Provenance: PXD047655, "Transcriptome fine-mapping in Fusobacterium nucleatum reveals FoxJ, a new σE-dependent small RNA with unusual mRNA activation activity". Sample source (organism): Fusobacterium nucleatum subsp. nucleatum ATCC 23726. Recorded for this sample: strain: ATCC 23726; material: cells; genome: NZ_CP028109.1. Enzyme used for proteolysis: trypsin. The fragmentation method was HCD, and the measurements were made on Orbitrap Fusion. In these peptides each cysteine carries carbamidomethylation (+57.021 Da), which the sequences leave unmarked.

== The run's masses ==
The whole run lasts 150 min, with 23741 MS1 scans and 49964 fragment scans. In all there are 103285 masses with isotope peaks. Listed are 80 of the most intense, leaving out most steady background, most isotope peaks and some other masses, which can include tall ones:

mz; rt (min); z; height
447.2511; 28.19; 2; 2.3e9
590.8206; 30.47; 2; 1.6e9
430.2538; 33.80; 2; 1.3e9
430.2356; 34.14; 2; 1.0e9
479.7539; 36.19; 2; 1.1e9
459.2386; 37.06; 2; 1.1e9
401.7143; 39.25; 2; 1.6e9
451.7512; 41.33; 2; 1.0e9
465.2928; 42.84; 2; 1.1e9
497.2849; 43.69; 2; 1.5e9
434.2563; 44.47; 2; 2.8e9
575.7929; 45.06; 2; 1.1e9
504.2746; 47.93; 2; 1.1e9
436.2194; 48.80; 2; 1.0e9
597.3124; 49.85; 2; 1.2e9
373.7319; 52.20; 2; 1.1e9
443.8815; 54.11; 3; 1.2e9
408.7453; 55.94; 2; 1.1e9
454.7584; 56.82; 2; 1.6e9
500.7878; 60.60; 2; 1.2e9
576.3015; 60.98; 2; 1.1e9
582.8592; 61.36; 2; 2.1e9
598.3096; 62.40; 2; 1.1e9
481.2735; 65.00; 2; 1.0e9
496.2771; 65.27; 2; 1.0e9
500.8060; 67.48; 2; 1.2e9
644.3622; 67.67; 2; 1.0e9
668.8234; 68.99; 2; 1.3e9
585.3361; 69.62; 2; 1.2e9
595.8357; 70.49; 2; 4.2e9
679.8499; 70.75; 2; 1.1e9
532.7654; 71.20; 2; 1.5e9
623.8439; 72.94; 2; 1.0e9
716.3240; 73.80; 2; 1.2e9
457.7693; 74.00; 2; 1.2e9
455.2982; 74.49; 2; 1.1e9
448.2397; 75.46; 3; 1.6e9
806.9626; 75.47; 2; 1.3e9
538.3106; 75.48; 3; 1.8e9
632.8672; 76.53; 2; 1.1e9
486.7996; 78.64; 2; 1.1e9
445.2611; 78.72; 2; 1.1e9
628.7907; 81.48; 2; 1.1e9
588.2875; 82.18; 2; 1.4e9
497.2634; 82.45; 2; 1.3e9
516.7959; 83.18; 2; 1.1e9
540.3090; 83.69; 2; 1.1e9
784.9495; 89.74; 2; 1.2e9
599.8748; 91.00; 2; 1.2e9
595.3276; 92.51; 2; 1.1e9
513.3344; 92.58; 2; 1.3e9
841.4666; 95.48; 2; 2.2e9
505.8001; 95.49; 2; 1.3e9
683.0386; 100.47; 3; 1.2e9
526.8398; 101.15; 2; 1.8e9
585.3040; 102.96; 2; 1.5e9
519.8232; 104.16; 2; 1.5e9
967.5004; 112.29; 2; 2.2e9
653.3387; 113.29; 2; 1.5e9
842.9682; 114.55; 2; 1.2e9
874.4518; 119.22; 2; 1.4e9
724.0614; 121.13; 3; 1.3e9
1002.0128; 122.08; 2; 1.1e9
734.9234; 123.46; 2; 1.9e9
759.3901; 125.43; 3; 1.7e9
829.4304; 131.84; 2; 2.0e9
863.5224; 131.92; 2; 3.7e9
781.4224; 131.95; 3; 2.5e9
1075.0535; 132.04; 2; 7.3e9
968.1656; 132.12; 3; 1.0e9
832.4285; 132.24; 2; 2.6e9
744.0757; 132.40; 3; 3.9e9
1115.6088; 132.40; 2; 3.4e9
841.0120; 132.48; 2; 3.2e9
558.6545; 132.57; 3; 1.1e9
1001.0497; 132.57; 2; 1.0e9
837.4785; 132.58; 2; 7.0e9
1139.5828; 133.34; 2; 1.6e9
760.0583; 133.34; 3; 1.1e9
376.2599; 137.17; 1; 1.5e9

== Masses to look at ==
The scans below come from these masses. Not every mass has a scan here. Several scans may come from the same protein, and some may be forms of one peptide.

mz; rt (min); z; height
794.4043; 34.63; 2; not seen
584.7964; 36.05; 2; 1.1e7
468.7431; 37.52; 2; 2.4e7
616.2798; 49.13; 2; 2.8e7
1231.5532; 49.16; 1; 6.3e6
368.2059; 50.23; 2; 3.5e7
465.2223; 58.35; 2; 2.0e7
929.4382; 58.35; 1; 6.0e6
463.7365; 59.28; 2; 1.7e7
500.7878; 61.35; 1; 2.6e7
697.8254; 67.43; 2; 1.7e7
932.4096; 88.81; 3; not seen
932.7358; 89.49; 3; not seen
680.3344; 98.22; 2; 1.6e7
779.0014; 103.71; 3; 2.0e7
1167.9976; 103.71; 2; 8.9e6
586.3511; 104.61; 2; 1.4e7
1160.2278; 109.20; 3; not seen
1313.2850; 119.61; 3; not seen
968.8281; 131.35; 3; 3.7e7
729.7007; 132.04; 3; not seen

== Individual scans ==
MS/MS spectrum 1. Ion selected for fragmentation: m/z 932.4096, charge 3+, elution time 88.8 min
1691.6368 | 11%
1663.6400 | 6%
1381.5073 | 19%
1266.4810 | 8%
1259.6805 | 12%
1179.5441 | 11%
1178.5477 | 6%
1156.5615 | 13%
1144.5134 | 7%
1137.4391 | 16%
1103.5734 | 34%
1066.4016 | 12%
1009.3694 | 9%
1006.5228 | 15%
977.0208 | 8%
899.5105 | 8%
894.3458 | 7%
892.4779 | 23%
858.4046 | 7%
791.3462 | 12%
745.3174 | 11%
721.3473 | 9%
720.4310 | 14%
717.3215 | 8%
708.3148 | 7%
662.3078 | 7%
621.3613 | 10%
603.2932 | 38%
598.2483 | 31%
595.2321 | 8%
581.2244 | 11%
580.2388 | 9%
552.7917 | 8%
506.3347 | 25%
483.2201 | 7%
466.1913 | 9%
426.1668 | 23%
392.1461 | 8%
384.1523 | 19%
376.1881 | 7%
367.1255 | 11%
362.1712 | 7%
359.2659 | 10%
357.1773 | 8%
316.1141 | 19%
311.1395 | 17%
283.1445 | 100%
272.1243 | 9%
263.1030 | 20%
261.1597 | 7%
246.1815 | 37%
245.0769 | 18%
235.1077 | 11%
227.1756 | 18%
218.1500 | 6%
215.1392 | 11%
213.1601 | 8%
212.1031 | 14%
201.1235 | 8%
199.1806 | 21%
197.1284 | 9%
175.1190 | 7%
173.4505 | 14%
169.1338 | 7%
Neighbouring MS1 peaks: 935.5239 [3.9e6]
Peak assignments:
246.1815  y2 +VK
359.2659  y3 +I
506.3347  y4 +F
621.3613  y5 +D
720.4310  y6 +V
892.4779  y8 +GD
1006.5228  y9 +N
1103.5734  y10 +P
311.1395  b2 +YF
426.1668  b3 +D
1691.6368  b14
283.1445  a2
1663.6400  a14
272.1243  internal GDV
316.1141  internal DEA
362.1712  internal VDF
376.1881  internal DFI
384.1523  internal PNGD
392.1461  internal FDE
483.2201  internal PNGDV
598.2483  internal PNGDVD
Peptide call: YFDEACDFRDGNSNPNGDVDFIVK as its M+1 isotope
Estimated probability: 90%
Source protein: Oligoendopeptidase, M3 family (HMPREF0397_0887, D5RCF2)

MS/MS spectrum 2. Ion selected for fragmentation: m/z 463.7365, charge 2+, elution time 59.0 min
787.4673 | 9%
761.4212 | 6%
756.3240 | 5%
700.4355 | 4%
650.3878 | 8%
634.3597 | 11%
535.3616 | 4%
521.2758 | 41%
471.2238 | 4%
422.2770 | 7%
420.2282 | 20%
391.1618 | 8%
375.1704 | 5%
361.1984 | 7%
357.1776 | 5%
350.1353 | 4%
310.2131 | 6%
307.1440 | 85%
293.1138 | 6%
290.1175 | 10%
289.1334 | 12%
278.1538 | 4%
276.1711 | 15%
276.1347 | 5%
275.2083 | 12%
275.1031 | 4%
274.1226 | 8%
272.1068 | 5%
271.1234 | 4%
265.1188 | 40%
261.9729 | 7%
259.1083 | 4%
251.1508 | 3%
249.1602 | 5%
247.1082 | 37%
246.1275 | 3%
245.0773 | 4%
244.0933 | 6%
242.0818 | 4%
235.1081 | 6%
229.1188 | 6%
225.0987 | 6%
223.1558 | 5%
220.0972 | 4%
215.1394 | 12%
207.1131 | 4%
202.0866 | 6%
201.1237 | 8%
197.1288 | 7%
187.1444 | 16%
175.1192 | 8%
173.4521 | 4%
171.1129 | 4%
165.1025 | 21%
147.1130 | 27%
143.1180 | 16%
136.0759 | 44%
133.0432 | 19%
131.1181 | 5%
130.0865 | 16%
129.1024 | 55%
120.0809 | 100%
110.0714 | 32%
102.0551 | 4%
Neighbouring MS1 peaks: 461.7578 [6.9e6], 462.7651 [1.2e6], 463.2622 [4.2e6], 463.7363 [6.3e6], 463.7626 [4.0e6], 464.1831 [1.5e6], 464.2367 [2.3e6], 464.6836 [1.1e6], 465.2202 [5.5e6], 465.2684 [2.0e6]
Peak assignments:
147.1130  y1 +K
307.1440  y2 +C
420.2282  y3 +L
521.2758  y4 +T
634.3597  y5 +I
293.1138  b2 +EY
129.1024  y1-H2O
130.0865  y1-NH3
289.1334  y2-H2O
290.1175  y2-NH3
275.1031  b2-H2O
102.0551  a1
265.1188  a2
375.1704  internal TLC
133.0432  imm C(cam)
136.0759  imm Y
Peptide call: EYITLCK
Estimated probability: 98%
Source protein: Oligoendopeptidase, M3 family (HMPREF0397_0887, D5RCF2)
Looks chimeric with: FQDIFKK [z=2] - y2 275.2083, b2 276.1347, b3 391.1618, y3 422.2770, y4 535.3616, y5 650.3878

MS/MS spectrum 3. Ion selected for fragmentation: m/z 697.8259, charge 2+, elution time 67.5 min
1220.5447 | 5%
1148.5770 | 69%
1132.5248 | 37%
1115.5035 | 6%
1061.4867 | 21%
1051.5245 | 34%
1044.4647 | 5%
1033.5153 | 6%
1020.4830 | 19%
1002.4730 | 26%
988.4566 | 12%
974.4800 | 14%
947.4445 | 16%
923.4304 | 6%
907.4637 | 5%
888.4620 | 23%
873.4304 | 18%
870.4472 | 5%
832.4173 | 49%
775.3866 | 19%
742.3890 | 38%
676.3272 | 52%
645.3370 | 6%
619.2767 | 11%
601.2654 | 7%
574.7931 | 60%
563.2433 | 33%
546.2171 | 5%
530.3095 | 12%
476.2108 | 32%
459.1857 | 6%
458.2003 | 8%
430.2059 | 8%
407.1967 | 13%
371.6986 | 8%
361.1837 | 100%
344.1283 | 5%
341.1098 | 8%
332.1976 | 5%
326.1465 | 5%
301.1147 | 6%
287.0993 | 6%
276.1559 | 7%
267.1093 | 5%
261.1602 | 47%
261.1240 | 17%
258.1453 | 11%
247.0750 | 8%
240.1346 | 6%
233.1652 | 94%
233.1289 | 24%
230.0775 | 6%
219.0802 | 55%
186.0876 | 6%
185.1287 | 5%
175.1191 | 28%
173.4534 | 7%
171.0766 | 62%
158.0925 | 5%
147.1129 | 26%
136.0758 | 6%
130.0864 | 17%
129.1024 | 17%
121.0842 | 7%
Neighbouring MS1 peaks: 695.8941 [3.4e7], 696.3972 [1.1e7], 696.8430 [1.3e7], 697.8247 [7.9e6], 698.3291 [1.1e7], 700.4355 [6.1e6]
Peak assignments:
147.1129  y1 +K
276.1559  y2 +E
407.1967  y3 +M
619.2767  y5 +PD
888.4620  y7 +IR
1051.5245  y8 +Y
1148.5770  y9 +P
574.7931  y9++
247.0750  b2 +DM
344.1283  b3 +P
873.4304  b7
988.4566  b8 +D
129.1024  y1-H2O
130.0864  y1-NH3
258.1453  y2-H2O
601.2654  y5-H2O
870.4472  y7-H2O
1033.5153  y8-H2O
219.0802  a2
530.3095  internal PYIR
742.3890  internal PYIRPD
136.0758  imm Y
Peptide call: DMPYIRPDMEK
Estimated probability: 99%
Source protein: Oligoendopeptidase, M3 family (HMPREF0397_0887, D5RCF2)

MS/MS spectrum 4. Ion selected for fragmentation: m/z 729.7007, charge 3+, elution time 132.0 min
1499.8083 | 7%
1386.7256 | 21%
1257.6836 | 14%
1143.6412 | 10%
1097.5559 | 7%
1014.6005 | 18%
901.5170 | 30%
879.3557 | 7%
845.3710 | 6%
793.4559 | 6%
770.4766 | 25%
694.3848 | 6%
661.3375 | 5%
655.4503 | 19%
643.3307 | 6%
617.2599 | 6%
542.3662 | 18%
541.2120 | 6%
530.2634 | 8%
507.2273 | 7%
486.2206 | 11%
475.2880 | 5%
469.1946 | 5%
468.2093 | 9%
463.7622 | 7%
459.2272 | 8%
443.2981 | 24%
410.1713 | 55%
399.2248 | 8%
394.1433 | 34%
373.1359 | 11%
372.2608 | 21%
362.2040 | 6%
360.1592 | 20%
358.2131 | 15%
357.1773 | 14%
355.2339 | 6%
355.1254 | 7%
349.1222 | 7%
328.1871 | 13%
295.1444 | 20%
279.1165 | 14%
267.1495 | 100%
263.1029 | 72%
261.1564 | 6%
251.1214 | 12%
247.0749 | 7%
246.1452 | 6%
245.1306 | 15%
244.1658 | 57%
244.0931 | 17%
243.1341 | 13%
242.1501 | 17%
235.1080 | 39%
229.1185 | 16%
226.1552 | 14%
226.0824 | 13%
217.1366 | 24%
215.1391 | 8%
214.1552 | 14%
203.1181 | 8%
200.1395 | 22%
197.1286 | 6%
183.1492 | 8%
Peak assignments:
244.1658  y2 +PK
372.2608  y3 +K
443.2981  y4 +A
542.3662  y5 +V
655.4503  y6 +L
770.4766  y7 +D
901.5170  y8 +M
1014.6005  y9 +L
1143.6412  y10 +E
1257.6836  y11 +N
1386.7256  y12 +E
1499.8083  y13 +I
295.1444  b2 +FF
410.1713  b3 +D
226.1552  y2-H2O
355.2339  y3-NH3
267.1495  a2
200.1395  internal AK
215.1391  internal IE-CO
217.1366  internal MI-CO
226.0824  internal EN-H2O
229.1185  internal DL
235.1080  internal FD-CO
243.1341  internal IE
244.0931  internal EN
245.1306  internal MI
247.0749  internal MD
251.1214  internal FM-CO
263.1029  internal FD
279.1165  internal FM
328.1871  internal DLV
355.1254  internal ENE-H2O
357.1773  internal IEN
360.1592  internal LMD
373.1359  internal ENE
394.1433  internal DFM
399.2248  internal DLVA
459.2272  internal MDLV
486.2206  internal IENE
507.2273  internal DFMI
541.2120  internal FDFM
Peptide call: FFDFMIENELMDLVAKPK
Estimated probability: 99%
Source protein: Oligoendopeptidase, M3 family (HMPREF0397_0887, D5RCF2)

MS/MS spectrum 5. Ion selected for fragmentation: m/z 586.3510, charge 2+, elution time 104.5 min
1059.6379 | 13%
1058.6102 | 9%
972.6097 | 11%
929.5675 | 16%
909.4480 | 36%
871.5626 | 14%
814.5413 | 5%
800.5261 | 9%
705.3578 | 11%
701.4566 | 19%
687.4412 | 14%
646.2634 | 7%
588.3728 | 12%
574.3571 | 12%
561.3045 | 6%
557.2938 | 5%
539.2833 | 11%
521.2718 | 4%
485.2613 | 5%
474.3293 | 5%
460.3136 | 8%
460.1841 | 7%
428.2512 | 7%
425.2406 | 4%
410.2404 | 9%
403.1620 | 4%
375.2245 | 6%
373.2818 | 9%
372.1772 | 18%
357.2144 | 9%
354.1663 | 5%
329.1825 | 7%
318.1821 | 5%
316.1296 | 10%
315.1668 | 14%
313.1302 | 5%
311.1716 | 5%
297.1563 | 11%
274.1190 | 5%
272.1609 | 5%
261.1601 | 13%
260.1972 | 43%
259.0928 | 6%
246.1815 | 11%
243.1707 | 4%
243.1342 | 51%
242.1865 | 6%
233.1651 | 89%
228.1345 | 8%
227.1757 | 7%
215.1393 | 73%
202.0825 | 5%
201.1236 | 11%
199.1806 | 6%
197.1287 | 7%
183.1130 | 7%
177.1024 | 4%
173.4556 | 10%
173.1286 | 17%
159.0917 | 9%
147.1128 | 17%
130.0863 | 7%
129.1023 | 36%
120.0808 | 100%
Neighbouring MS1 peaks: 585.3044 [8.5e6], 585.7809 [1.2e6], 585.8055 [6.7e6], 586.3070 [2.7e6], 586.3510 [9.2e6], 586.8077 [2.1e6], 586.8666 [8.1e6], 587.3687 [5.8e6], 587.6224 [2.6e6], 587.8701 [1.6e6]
Peak assignments:
260.1972  y2 +KI
373.2818  y3 +I
460.3136  y4 +S
574.3571  y5 +N
687.4412  y6 +L
800.5261  y7 +L
929.5675  y8 +E
1058.6102  y9 +E
243.1342  b2 +LE
372.1772  b3 +E
485.2613  b4 +L
242.1865  y2-H2O
243.1707  y2-NH3
354.1663  b3-H2O
215.1393  a2
297.1563  internal LNS-H2O
315.1668  internal LNS
428.2512  internal LLNS
Peptide call: LEELLNSIKI
Estimated probability: 99%
Source protein: Oligoendopeptidase, M3 family (HMPREF0397_0887, D5RCF2)
Looks chimeric with: FIGFGSWEVK [z=2] - y1 147.1128, y2 246.1815, b2 261.1601, b3 318.1821, y3 375.2245, y4 561.3045, y6 705.3578, y8 909.4480

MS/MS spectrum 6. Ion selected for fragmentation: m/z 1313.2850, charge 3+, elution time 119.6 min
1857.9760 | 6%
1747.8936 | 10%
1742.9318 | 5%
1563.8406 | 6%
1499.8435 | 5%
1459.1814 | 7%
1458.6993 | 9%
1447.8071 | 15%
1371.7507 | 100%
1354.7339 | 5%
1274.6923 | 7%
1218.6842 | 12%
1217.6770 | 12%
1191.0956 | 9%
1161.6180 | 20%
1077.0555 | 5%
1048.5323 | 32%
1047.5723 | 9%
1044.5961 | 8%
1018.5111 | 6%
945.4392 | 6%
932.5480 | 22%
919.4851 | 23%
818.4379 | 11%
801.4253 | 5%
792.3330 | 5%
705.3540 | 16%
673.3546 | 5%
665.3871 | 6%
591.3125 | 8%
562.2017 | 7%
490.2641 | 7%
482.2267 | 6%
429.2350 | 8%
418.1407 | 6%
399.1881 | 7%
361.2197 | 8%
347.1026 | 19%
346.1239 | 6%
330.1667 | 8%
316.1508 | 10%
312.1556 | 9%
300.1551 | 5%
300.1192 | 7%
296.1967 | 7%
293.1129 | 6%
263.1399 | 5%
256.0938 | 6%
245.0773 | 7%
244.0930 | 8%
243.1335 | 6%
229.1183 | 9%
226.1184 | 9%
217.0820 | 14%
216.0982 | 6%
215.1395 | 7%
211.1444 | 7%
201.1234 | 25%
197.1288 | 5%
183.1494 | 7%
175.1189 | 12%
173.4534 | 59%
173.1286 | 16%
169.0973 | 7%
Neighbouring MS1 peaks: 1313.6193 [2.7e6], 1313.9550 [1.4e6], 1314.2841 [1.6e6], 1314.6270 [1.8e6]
Peak assignments:
175.1189  y1 +R
361.2197  y3 +VS
490.2641  y4 +E
591.3125  y5 +T
705.3540  y6 +N
818.4379  y7 +L
919.4851  y8 +T
1048.5323  y9 +E
1161.6180  y10 +I
1274.6923  y11 +I
1371.7507  y12 +P
1499.8435  y13 +K
1742.9318  y15 +EN
1857.9760  y16 +D
201.1234  b2 +LS
429.2350  b4 +ID
1354.7339  y12-NH3
296.1967  b3-H2O
173.1286  a2
183.1494  internal PI-CO
197.1288  internal TL-H2O
211.1444  internal PI
215.1395  internal TL
216.0982  internal NT
217.0820  internal DT
229.1183  internal ID
243.1335  internal IE
244.0930  internal EN
245.0773  internal DE
293.1129  internal YE
312.1556  internal IDT-H2O
316.1508  internal SID
330.1667  internal IDT
346.1239  internal TDE
Peptide call: LSIDTTDEFYENENNFFDENKPIIETLNTEVSR as its M+1 isotope
Estimated probability: 40%
Lower-ranked matches: LSIDTTDEFYENENN[+0.9840]FFDENKPIIETLNTEVSR [20%]; LSIDTTDEFYENEN[+0.9840]NFFDENKPIIETLNTEVSR [20%]; LSIDTTDEFYEN[+0.9840]ENNFFDENKPIIETLNTEVSR [5%]
Source protein: Oligoendopeptidase, M3 family (HMPREF0397_0887, D5RCF2)

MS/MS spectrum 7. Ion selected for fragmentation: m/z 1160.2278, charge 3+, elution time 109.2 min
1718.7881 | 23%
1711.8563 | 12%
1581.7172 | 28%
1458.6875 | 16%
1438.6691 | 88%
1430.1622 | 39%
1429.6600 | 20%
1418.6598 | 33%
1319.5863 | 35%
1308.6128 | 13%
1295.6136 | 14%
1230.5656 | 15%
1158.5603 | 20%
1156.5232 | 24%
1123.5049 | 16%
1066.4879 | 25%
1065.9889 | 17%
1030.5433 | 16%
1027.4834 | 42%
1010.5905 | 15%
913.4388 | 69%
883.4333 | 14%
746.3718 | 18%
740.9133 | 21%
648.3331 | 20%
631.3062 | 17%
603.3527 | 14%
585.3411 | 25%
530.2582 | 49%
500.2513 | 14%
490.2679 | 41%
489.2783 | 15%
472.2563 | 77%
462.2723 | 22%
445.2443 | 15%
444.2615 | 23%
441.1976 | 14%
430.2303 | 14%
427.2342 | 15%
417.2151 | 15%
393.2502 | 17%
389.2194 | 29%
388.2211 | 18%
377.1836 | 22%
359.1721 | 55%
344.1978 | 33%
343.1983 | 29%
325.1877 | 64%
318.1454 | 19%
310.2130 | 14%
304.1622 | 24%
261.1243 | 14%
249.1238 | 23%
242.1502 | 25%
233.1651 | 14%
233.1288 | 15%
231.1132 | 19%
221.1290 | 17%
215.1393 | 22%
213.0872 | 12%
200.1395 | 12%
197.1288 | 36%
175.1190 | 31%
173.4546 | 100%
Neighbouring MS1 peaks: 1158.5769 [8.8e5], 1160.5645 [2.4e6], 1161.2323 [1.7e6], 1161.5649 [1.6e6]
Peak assignments:
175.1190  y1 +R
304.1622  y2 +E
530.2582  y4 +PE
631.3062  y5 +T
913.4388  y8 +PNA
1027.4834  y9 +N
1156.5232  y10 +E
1319.5863  y11 +Y
1418.6598  y12 +V
1581.7172  y13 +Y
1718.7881  y14 +H
1065.9889  y17++ +HFQ
1123.5049  y18++ +D
1230.5656  y20++ +TI
1308.6128  y22++ +GV
1438.6691  y24++ +PY
242.1502  b3 +GAL
343.1983  b4 +T
490.2679  b5 +F
603.3527  b6 +I
1429.6600  y24-H2O++
1430.1622  y24-NH3++
325.1877  b4-H2O
472.2563  b5-H2O
585.3411  b6-H2O
462.2723  a5
197.1288  internal LT-H2O
215.1393  internal LT
221.1290  internal TF-CO
231.1132  internal TF-H2O
233.1288  internal PY-CO
249.1238  internal TF
261.1243  internal PY
318.1454  internal PYG
417.2151  internal PYGV
1066.4879  y17++ isotope
Peptide call: GALTFIPYGVTIDHFQHYVYENPNATPEER
Estimated probability: 99%
Source protein: Oligoendopeptidase, M3 family (HMPREF0397_0887, D5RCF2)

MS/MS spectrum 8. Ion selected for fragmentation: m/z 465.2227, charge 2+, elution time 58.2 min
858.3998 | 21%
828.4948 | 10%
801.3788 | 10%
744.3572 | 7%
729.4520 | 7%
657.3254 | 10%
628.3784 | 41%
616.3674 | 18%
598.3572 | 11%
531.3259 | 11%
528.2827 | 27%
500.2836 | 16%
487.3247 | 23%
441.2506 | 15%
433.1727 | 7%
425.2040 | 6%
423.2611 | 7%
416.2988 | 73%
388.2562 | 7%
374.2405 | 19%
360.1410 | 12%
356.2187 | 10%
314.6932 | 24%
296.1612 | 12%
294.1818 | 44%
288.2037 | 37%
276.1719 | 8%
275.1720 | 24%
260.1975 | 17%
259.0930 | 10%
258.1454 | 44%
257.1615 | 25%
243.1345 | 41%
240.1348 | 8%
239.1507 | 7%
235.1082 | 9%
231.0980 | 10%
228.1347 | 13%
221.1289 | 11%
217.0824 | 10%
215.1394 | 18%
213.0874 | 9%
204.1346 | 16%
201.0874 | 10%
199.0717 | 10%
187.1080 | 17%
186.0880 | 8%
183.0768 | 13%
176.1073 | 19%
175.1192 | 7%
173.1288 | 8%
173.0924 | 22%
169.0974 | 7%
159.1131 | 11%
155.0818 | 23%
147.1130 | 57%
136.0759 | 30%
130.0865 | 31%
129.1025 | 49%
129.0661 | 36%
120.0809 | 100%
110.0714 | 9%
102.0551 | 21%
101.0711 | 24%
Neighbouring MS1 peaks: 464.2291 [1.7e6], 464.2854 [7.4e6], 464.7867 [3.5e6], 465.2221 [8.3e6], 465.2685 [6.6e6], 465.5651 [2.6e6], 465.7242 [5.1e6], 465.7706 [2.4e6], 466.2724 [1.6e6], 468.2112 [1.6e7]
Peak assignments:
147.1130  y1 +K
294.1818  y2 +F
441.2506  y3 +F
528.2827  y4 +S
657.3254  y5 +E
744.3572  y6 +S
801.3788  y7 +G
858.3998  y8 +G
129.0661  b2 +AG
186.0880  b3 +G
129.1025  y1-H2O
130.0865  y1-NH3
276.1719  y2-H2O
101.0711  a2
102.0551  imm E
120.0809  imm F
Peptide call: AGGSESFFK
Estimated probability: 99%
Source protein: Oligoendopeptidase, M3 family (HMPREF0397_0887, D5RCF2)
Looks chimeric with: VSLPDIRK [z=2] - b2 187.1080, y3 416.2988, y4 531.3259, y5 628.3784, y7 828.4948

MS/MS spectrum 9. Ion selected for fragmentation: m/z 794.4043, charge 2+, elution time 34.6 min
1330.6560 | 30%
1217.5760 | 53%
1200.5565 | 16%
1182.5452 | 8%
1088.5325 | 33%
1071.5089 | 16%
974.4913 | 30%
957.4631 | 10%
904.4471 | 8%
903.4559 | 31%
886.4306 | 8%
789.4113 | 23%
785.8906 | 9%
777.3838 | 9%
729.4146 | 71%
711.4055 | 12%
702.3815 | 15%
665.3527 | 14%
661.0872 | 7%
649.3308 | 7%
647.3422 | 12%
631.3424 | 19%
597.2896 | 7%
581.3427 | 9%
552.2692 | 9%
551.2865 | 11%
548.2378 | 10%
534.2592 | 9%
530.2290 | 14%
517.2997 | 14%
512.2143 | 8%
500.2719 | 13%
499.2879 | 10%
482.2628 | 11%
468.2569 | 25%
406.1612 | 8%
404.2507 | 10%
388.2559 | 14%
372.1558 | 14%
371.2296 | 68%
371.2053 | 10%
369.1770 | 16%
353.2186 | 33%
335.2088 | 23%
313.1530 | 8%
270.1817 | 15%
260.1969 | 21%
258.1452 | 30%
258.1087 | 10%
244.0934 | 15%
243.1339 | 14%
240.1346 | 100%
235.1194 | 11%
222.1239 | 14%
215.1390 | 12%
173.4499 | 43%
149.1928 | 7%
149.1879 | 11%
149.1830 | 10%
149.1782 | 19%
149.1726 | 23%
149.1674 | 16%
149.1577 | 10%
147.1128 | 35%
Peak assignments:
147.1128  y1 +K
260.1969  y2 +I
388.2559  y3 +Q
517.2997  y4 +E
631.3424  y5 +N
702.3815  y6 +A
789.4113  y7 +S
903.4559  y8 +N
974.4913  y9 +A
1088.5325  y10 +N
1217.5760  y11 +E
1330.6560  y12 +I
258.1452  b2 +EK
371.2296  b3 +I
500.2719  b4 +E
886.4306  b8
957.4631  b9 +A
1071.5089  b10 +N
1200.5565  b11 +E
499.2879  y4-H2O
240.1346  b2-H2O
353.2186  b3-H2O
482.2628  b4-H2O
597.2896  b5-NH3
1182.5452  b11-H2O
785.8906  p-NH3++
215.1390  internal IE-CO
243.1339  internal IE
244.0934  internal EN
258.1087  internal EQ
Peptide call: EKIENANSANEQIK
Estimated probability: 99%
Source protein: Oligoendopeptidase, M3 family (HMPREF0397_0887, D5RCF2)

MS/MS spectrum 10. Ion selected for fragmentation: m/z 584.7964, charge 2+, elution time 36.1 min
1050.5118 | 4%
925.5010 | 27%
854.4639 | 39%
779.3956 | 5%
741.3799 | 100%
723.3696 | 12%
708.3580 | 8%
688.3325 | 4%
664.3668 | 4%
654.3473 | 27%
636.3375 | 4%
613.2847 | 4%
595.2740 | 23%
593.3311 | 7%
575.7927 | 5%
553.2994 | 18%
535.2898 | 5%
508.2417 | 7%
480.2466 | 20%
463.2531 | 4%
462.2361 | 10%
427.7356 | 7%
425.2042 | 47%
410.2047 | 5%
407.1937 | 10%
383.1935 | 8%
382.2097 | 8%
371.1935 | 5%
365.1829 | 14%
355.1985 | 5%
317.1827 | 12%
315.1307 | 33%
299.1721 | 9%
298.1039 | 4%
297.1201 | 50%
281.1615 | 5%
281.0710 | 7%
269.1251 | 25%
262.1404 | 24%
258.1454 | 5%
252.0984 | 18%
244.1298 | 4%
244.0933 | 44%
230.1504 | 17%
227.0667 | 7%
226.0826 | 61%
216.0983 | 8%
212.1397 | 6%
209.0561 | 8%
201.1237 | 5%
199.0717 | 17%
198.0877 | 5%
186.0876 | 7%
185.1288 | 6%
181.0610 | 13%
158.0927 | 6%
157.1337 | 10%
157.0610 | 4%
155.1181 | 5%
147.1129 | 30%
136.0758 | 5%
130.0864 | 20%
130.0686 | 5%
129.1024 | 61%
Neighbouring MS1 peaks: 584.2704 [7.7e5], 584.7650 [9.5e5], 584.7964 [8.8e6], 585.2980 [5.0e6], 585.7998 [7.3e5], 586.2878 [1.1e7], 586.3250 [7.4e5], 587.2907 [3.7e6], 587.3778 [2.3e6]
Peak assignments:
147.1129  y1 +K
262.1404  y2 +D
425.2042  y3 +Y
553.2994  y4 +K
654.3473  y5 +T
741.3799  y6 +S
371.1935  y6++
854.4639  y7 +L
427.7356  y7++
925.5010  y8 +A
463.2531  y8++
244.0933  b2 +EN
315.1307  b3 +A
129.1024  y1-H2O
130.0864  y1-NH3
244.1298  y2-H2O
407.1937  y3-H2O
535.2898  y4-H2O
636.3375  y5-H2O
723.3696  y6-H2O
226.0826  b2-H2O
227.0667  b2-NH3
297.1201  b3-H2O
298.1039  b3-NH3
410.2047  b4-H2O
216.0983  a2
575.7927  p-H2O++
157.1337  internal AL-CO
158.0927  internal NA-CO
185.1288  internal AL
186.0876  internal NA
201.1237  internal LS
212.1397  internal TK-H2O
230.1504  internal TK
299.1721  internal NAL
317.1827  internal STK
480.2466  internal STKY
508.2417  internal TKYD
136.0758  imm Y
Peptide call: ENALSTKYDK
Estimated probability: 99%
Source protein: Oligoendopeptidase, M3 family (HMPREF0397_0887, D5RCF2)

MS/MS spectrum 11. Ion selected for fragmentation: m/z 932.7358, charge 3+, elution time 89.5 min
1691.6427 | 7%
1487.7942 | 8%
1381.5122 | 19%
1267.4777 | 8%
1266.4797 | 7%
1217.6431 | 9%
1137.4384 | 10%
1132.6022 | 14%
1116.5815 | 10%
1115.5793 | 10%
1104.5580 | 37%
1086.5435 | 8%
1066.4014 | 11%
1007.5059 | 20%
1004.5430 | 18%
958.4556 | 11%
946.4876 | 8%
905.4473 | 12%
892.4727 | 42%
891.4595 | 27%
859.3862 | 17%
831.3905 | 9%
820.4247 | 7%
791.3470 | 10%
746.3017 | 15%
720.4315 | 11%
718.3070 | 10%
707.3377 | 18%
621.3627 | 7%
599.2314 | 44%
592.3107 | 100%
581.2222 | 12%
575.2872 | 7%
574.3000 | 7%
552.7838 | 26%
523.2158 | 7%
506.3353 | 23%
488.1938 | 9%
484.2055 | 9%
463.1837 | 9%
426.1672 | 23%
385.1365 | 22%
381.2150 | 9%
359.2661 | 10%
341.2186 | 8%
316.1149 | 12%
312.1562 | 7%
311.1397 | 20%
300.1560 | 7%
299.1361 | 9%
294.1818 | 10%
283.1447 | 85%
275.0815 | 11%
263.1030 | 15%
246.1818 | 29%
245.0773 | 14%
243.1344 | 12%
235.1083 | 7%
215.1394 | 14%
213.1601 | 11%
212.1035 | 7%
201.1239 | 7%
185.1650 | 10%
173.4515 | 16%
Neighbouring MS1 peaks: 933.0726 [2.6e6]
Peak assignments:
246.1818  y2 +VK
359.2661  y3 +I
506.3353  y4 +F
621.3627  y5 +D
720.4315  y6 +V
892.4727  y8 +GD
1007.5059  y9 +N[+0.9840]
1104.5580  y10 +P
552.7838  y10++
311.1397  b2 +YF
426.1672  b3 +D
1691.6427  b14
1086.5435  y10-H2O
283.1447  a2
299.1361  internal SNP
316.1149  internal DEA
385.1365  internal PN[+0.9840]GD
463.1837  internal FDEA
484.2055  internal PN[+0.9840]GDV
599.2314  internal PN[+0.9840]GDVD
Peptide call: YFDEACDFRDGNSNPN[+0.9840]GDVDFIVK as its M+1 isotope
Estimated probability: 90%
Source protein: Oligoendopeptidase, M3 family (HMPREF0397_0887, D5RCF2)

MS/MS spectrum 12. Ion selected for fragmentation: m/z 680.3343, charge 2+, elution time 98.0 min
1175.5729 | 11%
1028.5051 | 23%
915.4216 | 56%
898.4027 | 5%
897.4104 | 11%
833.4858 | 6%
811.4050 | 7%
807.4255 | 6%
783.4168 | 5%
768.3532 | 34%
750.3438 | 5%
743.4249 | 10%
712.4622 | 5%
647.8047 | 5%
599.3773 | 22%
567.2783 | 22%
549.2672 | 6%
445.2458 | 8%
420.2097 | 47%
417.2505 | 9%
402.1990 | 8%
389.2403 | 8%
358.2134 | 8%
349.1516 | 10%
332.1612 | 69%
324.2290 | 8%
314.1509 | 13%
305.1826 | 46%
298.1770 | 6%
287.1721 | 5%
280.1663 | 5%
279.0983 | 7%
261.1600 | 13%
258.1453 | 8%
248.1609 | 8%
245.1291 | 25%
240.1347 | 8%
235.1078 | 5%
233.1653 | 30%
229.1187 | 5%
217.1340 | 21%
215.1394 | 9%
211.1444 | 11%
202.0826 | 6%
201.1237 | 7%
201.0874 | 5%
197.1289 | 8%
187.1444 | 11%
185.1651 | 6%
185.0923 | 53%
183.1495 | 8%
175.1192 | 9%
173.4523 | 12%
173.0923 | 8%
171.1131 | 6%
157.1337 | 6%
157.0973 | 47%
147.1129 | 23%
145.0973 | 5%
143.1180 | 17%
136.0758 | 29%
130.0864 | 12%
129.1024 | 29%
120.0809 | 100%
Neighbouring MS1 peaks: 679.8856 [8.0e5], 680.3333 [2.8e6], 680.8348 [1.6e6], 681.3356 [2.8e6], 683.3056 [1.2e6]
Peak assignments:
147.1129  y1 +K
248.1609  y2 +T
305.1826  y3 +G
420.2097  y4 +N[+0.9840]
567.2783  y5 +F
768.3532  y7 +SN
915.4216  y8 +F
1028.5051  y9 +I
1175.5729  y10 +F
185.0923  b2 +SP
332.1612  b3 +F
445.2458  b4 +I
129.1024  y1-H2O
130.0864  y1-NH3
287.1721  y3-H2O
402.1990  y4-H2O
549.2672  y5-H2O
750.3438  y7-H2O
897.4104  y8-H2O
898.4027  y8-NH3
314.1509  b3-H2O
157.0973  a2
417.2505  a4
202.0826  internal SN
217.1340  internal PF-CO
233.1653  internal FI-CO
235.1078  internal FS
245.1291  internal PF
261.1600  internal FI
349.1516  internal FSN
358.2134  internal PFI
120.0809  imm F
Peptide call: SPFIFSNFN[+0.9840]GTK
Estimated probability: 99%
Source protein: Oligoendopeptidase, M3 family (HMPREF0397_0887, D5RCF2)

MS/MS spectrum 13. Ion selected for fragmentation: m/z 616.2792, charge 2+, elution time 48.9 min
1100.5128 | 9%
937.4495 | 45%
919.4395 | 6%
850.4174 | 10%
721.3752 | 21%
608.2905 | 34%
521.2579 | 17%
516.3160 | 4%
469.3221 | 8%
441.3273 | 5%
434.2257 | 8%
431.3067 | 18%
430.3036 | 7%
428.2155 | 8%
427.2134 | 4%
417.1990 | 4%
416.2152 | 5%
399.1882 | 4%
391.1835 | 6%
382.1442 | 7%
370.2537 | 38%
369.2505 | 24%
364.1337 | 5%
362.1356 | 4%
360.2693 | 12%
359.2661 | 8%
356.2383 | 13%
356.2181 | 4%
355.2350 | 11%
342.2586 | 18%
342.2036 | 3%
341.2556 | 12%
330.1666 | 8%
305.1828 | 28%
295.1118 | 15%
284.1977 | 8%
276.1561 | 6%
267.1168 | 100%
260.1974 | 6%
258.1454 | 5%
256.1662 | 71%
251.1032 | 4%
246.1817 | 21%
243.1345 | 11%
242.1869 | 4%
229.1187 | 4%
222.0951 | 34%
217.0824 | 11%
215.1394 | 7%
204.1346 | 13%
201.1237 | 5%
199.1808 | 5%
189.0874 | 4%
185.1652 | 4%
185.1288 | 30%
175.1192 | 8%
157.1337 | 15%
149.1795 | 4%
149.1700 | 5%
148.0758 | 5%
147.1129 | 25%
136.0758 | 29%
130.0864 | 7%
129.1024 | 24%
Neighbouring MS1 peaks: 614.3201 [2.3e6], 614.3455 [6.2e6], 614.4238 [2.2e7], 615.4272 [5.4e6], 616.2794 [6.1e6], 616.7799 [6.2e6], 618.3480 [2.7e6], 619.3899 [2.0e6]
Peak assignments:
147.1129  y1 +K
204.1346  y2 +G
305.1828  y3 +T
434.2257  y4 +E
521.2579  y5 +S
608.2905  y6 +S
721.3752  y7 +L
850.4174  y8 +E
937.4495  y9 +S
1100.5128  y10 +Y
295.1118  b2 +MY
382.1442  b3 +S
129.1024  y1-H2O
130.0864  y1-NH3
416.2152  y4-H2O
417.1990  y4-NH3
919.4395  y9-H2O
364.1337  b3-H2O
267.1168  a2
189.0874  internal SE-CO
201.1237  internal LS
215.1394  internal EL-CO
217.0824  internal SE
243.1345  internal EL
251.1032  internal YS
330.1666  internal SEL
136.0758  imm Y
Peptide call: MYSELSSETGK
Estimated probability: 99%
Source protein: Oligoendopeptidase, M3 family (HMPREF0397_0887, D5RCF2)

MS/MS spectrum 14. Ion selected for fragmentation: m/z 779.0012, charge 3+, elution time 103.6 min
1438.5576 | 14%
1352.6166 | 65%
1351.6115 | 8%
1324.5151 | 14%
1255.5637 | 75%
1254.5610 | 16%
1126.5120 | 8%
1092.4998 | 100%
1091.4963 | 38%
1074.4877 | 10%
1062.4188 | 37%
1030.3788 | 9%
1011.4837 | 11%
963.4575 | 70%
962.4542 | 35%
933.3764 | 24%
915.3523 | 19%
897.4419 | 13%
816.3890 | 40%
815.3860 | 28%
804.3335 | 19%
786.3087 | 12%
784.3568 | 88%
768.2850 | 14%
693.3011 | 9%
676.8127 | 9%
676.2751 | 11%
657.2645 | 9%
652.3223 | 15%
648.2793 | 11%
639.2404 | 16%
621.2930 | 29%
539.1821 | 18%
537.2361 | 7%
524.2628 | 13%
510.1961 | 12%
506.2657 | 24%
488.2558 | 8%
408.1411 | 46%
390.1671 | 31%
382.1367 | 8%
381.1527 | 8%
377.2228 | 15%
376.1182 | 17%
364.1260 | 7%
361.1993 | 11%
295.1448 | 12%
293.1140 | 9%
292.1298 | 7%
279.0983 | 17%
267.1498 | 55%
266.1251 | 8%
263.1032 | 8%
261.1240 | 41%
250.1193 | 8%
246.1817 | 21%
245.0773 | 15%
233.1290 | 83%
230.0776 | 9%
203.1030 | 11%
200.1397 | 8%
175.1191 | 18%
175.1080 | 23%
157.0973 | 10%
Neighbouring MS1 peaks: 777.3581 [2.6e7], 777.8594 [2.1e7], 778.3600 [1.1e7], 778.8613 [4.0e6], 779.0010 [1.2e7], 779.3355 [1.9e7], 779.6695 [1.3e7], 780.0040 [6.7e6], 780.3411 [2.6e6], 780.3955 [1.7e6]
Peak assignments:
246.1817  y2 +VK
377.2228  y3 +M
506.2657  y4 +E
621.2930  y5 +D
784.3568  y6 +Y
897.4419  y7 +I
1011.4837  y8 +N
1126.5120  y9 +D
295.1448  b2 +FF
676.2751  b5 +EDH
804.3335  b6 +Q
933.3764  b7 +E
1062.4188  b8 +E
1324.5151  b10 +FD
1438.5576  b11 +N
488.2558  y4-H2O
1255.5637  y10-H2O
693.3011  y11-NH3++
267.1498  a2
648.2793  a5
364.1260  internal EDH-H2O
376.1182  internal DEM
381.1527  internal DHQ
382.1367  internal EDH
408.1411  internal YDE
510.1961  internal EDHQ
539.1821  internal YDEM
Peptide call: FFEDHQEEFDNIYDEMVK
Estimated probability: 99%
Source protein: Oligoendopeptidase, M3 family (HMPREF0397_0887, D5RCF2)

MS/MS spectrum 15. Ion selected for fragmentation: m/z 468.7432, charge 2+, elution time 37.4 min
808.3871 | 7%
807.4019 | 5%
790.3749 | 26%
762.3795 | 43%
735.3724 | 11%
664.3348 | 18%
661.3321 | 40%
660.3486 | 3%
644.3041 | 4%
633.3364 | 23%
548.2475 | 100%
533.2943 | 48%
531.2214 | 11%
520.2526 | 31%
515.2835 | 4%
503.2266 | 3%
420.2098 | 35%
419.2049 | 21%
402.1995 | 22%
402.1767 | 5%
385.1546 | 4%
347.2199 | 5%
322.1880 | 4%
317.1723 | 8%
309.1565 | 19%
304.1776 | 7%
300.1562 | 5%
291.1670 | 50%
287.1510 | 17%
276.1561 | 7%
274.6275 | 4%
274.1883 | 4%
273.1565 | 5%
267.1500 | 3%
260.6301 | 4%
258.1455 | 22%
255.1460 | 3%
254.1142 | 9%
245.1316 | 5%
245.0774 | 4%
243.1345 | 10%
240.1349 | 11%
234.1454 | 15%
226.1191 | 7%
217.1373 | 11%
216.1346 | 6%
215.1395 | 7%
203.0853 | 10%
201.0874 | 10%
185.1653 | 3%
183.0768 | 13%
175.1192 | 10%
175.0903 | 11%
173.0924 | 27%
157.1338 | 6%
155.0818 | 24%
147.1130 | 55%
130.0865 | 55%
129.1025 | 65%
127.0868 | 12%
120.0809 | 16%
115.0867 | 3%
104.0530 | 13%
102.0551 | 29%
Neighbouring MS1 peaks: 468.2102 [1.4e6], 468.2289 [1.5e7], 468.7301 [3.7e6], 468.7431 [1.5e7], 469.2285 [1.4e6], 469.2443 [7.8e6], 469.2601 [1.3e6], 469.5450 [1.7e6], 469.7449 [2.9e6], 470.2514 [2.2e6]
Peak assignments:
147.1130  y1 +K
276.1561  y2 +E
304.1776  b2 +FR
419.2049  b3 +D
548.2475  b4 +E
274.6275  b4++
661.3321  b5 +L
790.3749  b6 +E
129.1025  y1-H2O
130.0865  y1-NH3
258.1455  y2-H2O
287.1510  b2-NH3
402.1767  b3-NH3
531.2214  b4-NH3
644.3041  b5-NH3
520.2526  a4
633.3364  a5
762.3795  a6
102.0551  imm E
120.0809  imm F
Peptide call: FRDELEK
Estimated probability: 99%
Source protein: Oligoendopeptidase, M3 family (HMPREF0397_0887, D5RCF2)
Looks chimeric with: EAAMLEGSK [z=2] - b2 201.0874, y2 234.1454, y3 291.1670, y4 420.2098, y5 533.2943, y6 664.3348, y7 735.3724

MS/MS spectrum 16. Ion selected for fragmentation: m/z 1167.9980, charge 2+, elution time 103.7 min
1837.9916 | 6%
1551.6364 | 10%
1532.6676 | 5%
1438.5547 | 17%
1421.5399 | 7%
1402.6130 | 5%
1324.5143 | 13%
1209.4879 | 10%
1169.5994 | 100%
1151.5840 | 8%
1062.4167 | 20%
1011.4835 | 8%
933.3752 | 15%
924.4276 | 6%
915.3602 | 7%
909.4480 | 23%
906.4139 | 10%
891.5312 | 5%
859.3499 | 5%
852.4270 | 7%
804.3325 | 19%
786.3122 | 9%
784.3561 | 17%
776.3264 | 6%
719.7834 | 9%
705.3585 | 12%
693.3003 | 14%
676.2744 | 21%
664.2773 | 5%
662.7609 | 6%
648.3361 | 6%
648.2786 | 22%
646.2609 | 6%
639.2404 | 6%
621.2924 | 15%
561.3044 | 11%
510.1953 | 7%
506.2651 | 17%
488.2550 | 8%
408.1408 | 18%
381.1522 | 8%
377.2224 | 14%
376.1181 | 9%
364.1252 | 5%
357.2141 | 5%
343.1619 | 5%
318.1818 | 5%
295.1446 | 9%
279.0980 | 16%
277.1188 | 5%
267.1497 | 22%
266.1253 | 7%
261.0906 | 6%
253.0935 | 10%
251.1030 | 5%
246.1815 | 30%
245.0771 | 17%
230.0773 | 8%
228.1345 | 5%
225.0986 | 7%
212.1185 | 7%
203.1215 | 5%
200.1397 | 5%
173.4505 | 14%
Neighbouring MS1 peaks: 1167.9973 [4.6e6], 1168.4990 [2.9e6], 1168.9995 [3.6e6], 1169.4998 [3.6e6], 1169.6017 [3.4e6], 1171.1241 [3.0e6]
The same neutral mass as scan 14, at another charge and at about the same time. The peaks in common include that scan's b10, b11, y2, y3, y4, y5, y6 and y8.
Peak assignments:
246.1815  y2 +VK
377.2224  y3 +M
506.2651  y4 +E
621.2924  y5 +D
784.3561  y6 +Y
1011.4835  y8 +NI
1402.6130  y11 +EFD
295.1446  b2 +FF
676.2744  b5 +EDH
804.3325  b6 +Q
933.3752  b7 +E
1062.4167  b8 +E
1209.4879  b9 +F
1324.5143  b10 +D
662.7609  b10++
1438.5547  b11 +N
719.7834  b11++
1551.6364  b12 +I
776.3264  b12++
488.2550  y4-H2O
693.3003  y11-NH3++
1421.5399  b11-NH3
267.1497  a2
648.2786  a5
200.1397  internal NI-CO
225.0986  internal DH-CO
228.1345  internal NI
230.0773  internal DN
245.0771  internal ED
251.1030  internal YD-CO
253.0935  internal DH
261.0906  internal EM
266.1253  internal HQ
277.1188  internal FE
279.0980  internal YD
343.1619  internal DNI
376.1181  internal DEM
381.1522  internal DHQ
408.1408  internal YDE
510.1953  internal EDHQ
Peptide call: FFEDHQEEFDNIYDEMVK
Estimated probability: 99%
Source protein: Oligoendopeptidase, M3 family (HMPREF0397_0887, D5RCF2)

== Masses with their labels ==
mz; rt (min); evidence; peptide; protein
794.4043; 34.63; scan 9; EKIENANSANEQIK; Oligoendopeptidase, M3 family (D5RCF2)
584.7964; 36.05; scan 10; ENALSTKYDK; Oligoendopeptidase, M3 family (D5RCF2)
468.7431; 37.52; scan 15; FRDELEK; Oligoendopeptidase, M3 family (D5RCF2)
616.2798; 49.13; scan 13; MYSELSSETGK; Oligoendopeptidase, M3 family (D5RCF2)
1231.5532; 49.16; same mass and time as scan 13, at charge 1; MYSELSSETGK; Oligoendopeptidase, M3 family (D5RCF2)
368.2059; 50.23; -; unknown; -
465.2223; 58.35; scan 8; AGGSESFFK; Oligoendopeptidase, M3 family (D5RCF2)
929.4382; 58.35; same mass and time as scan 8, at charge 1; AGGSESFFK; Oligoendopeptidase, M3 family (D5RCF2)
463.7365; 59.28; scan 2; EYITLCK; Oligoendopeptidase, M3 family (D5RCF2)
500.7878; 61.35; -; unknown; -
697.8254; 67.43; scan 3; DMPYIRPDMEK; Oligoendopeptidase, M3 family (D5RCF2)
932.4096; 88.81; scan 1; YFDEACDFRDGNSNPNGDVDFIVK as its M+1 isotope; Oligoendopeptidase, M3 family (D5RCF2)
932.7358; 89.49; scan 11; YFDEACDFRDGNSNPN[+0.9840]GDVDFIVK as its M+1 isotope; Oligoendopeptidase, M3 family (D5RCF2)
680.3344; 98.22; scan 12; SPFIFSNFN[+0.9840]GTK; Oligoendopeptidase, M3 family (D5RCF2)
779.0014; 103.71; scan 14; FFEDHQEEFDNIYDEMVK; Oligoendopeptidase, M3 family (D5RCF2)
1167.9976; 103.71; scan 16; FFEDHQEEFDNIYDEMVK; Oligoendopeptidase, M3 family (D5RCF2)
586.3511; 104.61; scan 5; LEELLNSIKI; Oligoendopeptidase, M3 family (D5RCF2)
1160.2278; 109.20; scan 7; GALTFIPYGVTIDHFQHYVYENPNATPEER; Oligoendopeptidase, M3 family (D5RCF2)
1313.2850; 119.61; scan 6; LSIDTTDEFYENENNFFDENKPIIETLNTEVSR as its M+1 isotope (modification uncertain); Oligoendopeptidase, M3 family (D5RCF2)
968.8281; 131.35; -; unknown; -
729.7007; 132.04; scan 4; FFDFMIENELMDLVAKPK; Oligoendopeptidase, M3 family (D5RCF2)

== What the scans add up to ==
- Scans 1, 2, 3, 4, 5, 6, 7, 8, 9, 10, 11, 12, 13, 14, 15 and 16: 14 peptides of Oligoendopeptidase, M3 family (HMPREF0397_0887, D5RCF2). These scans cover residues 5-15, 25-38, 61-93, 100-106, 133-142, 183-200, 265-288, 293-321, 336-347, 415-444, 512-527 and 550-559 of its 559 residues.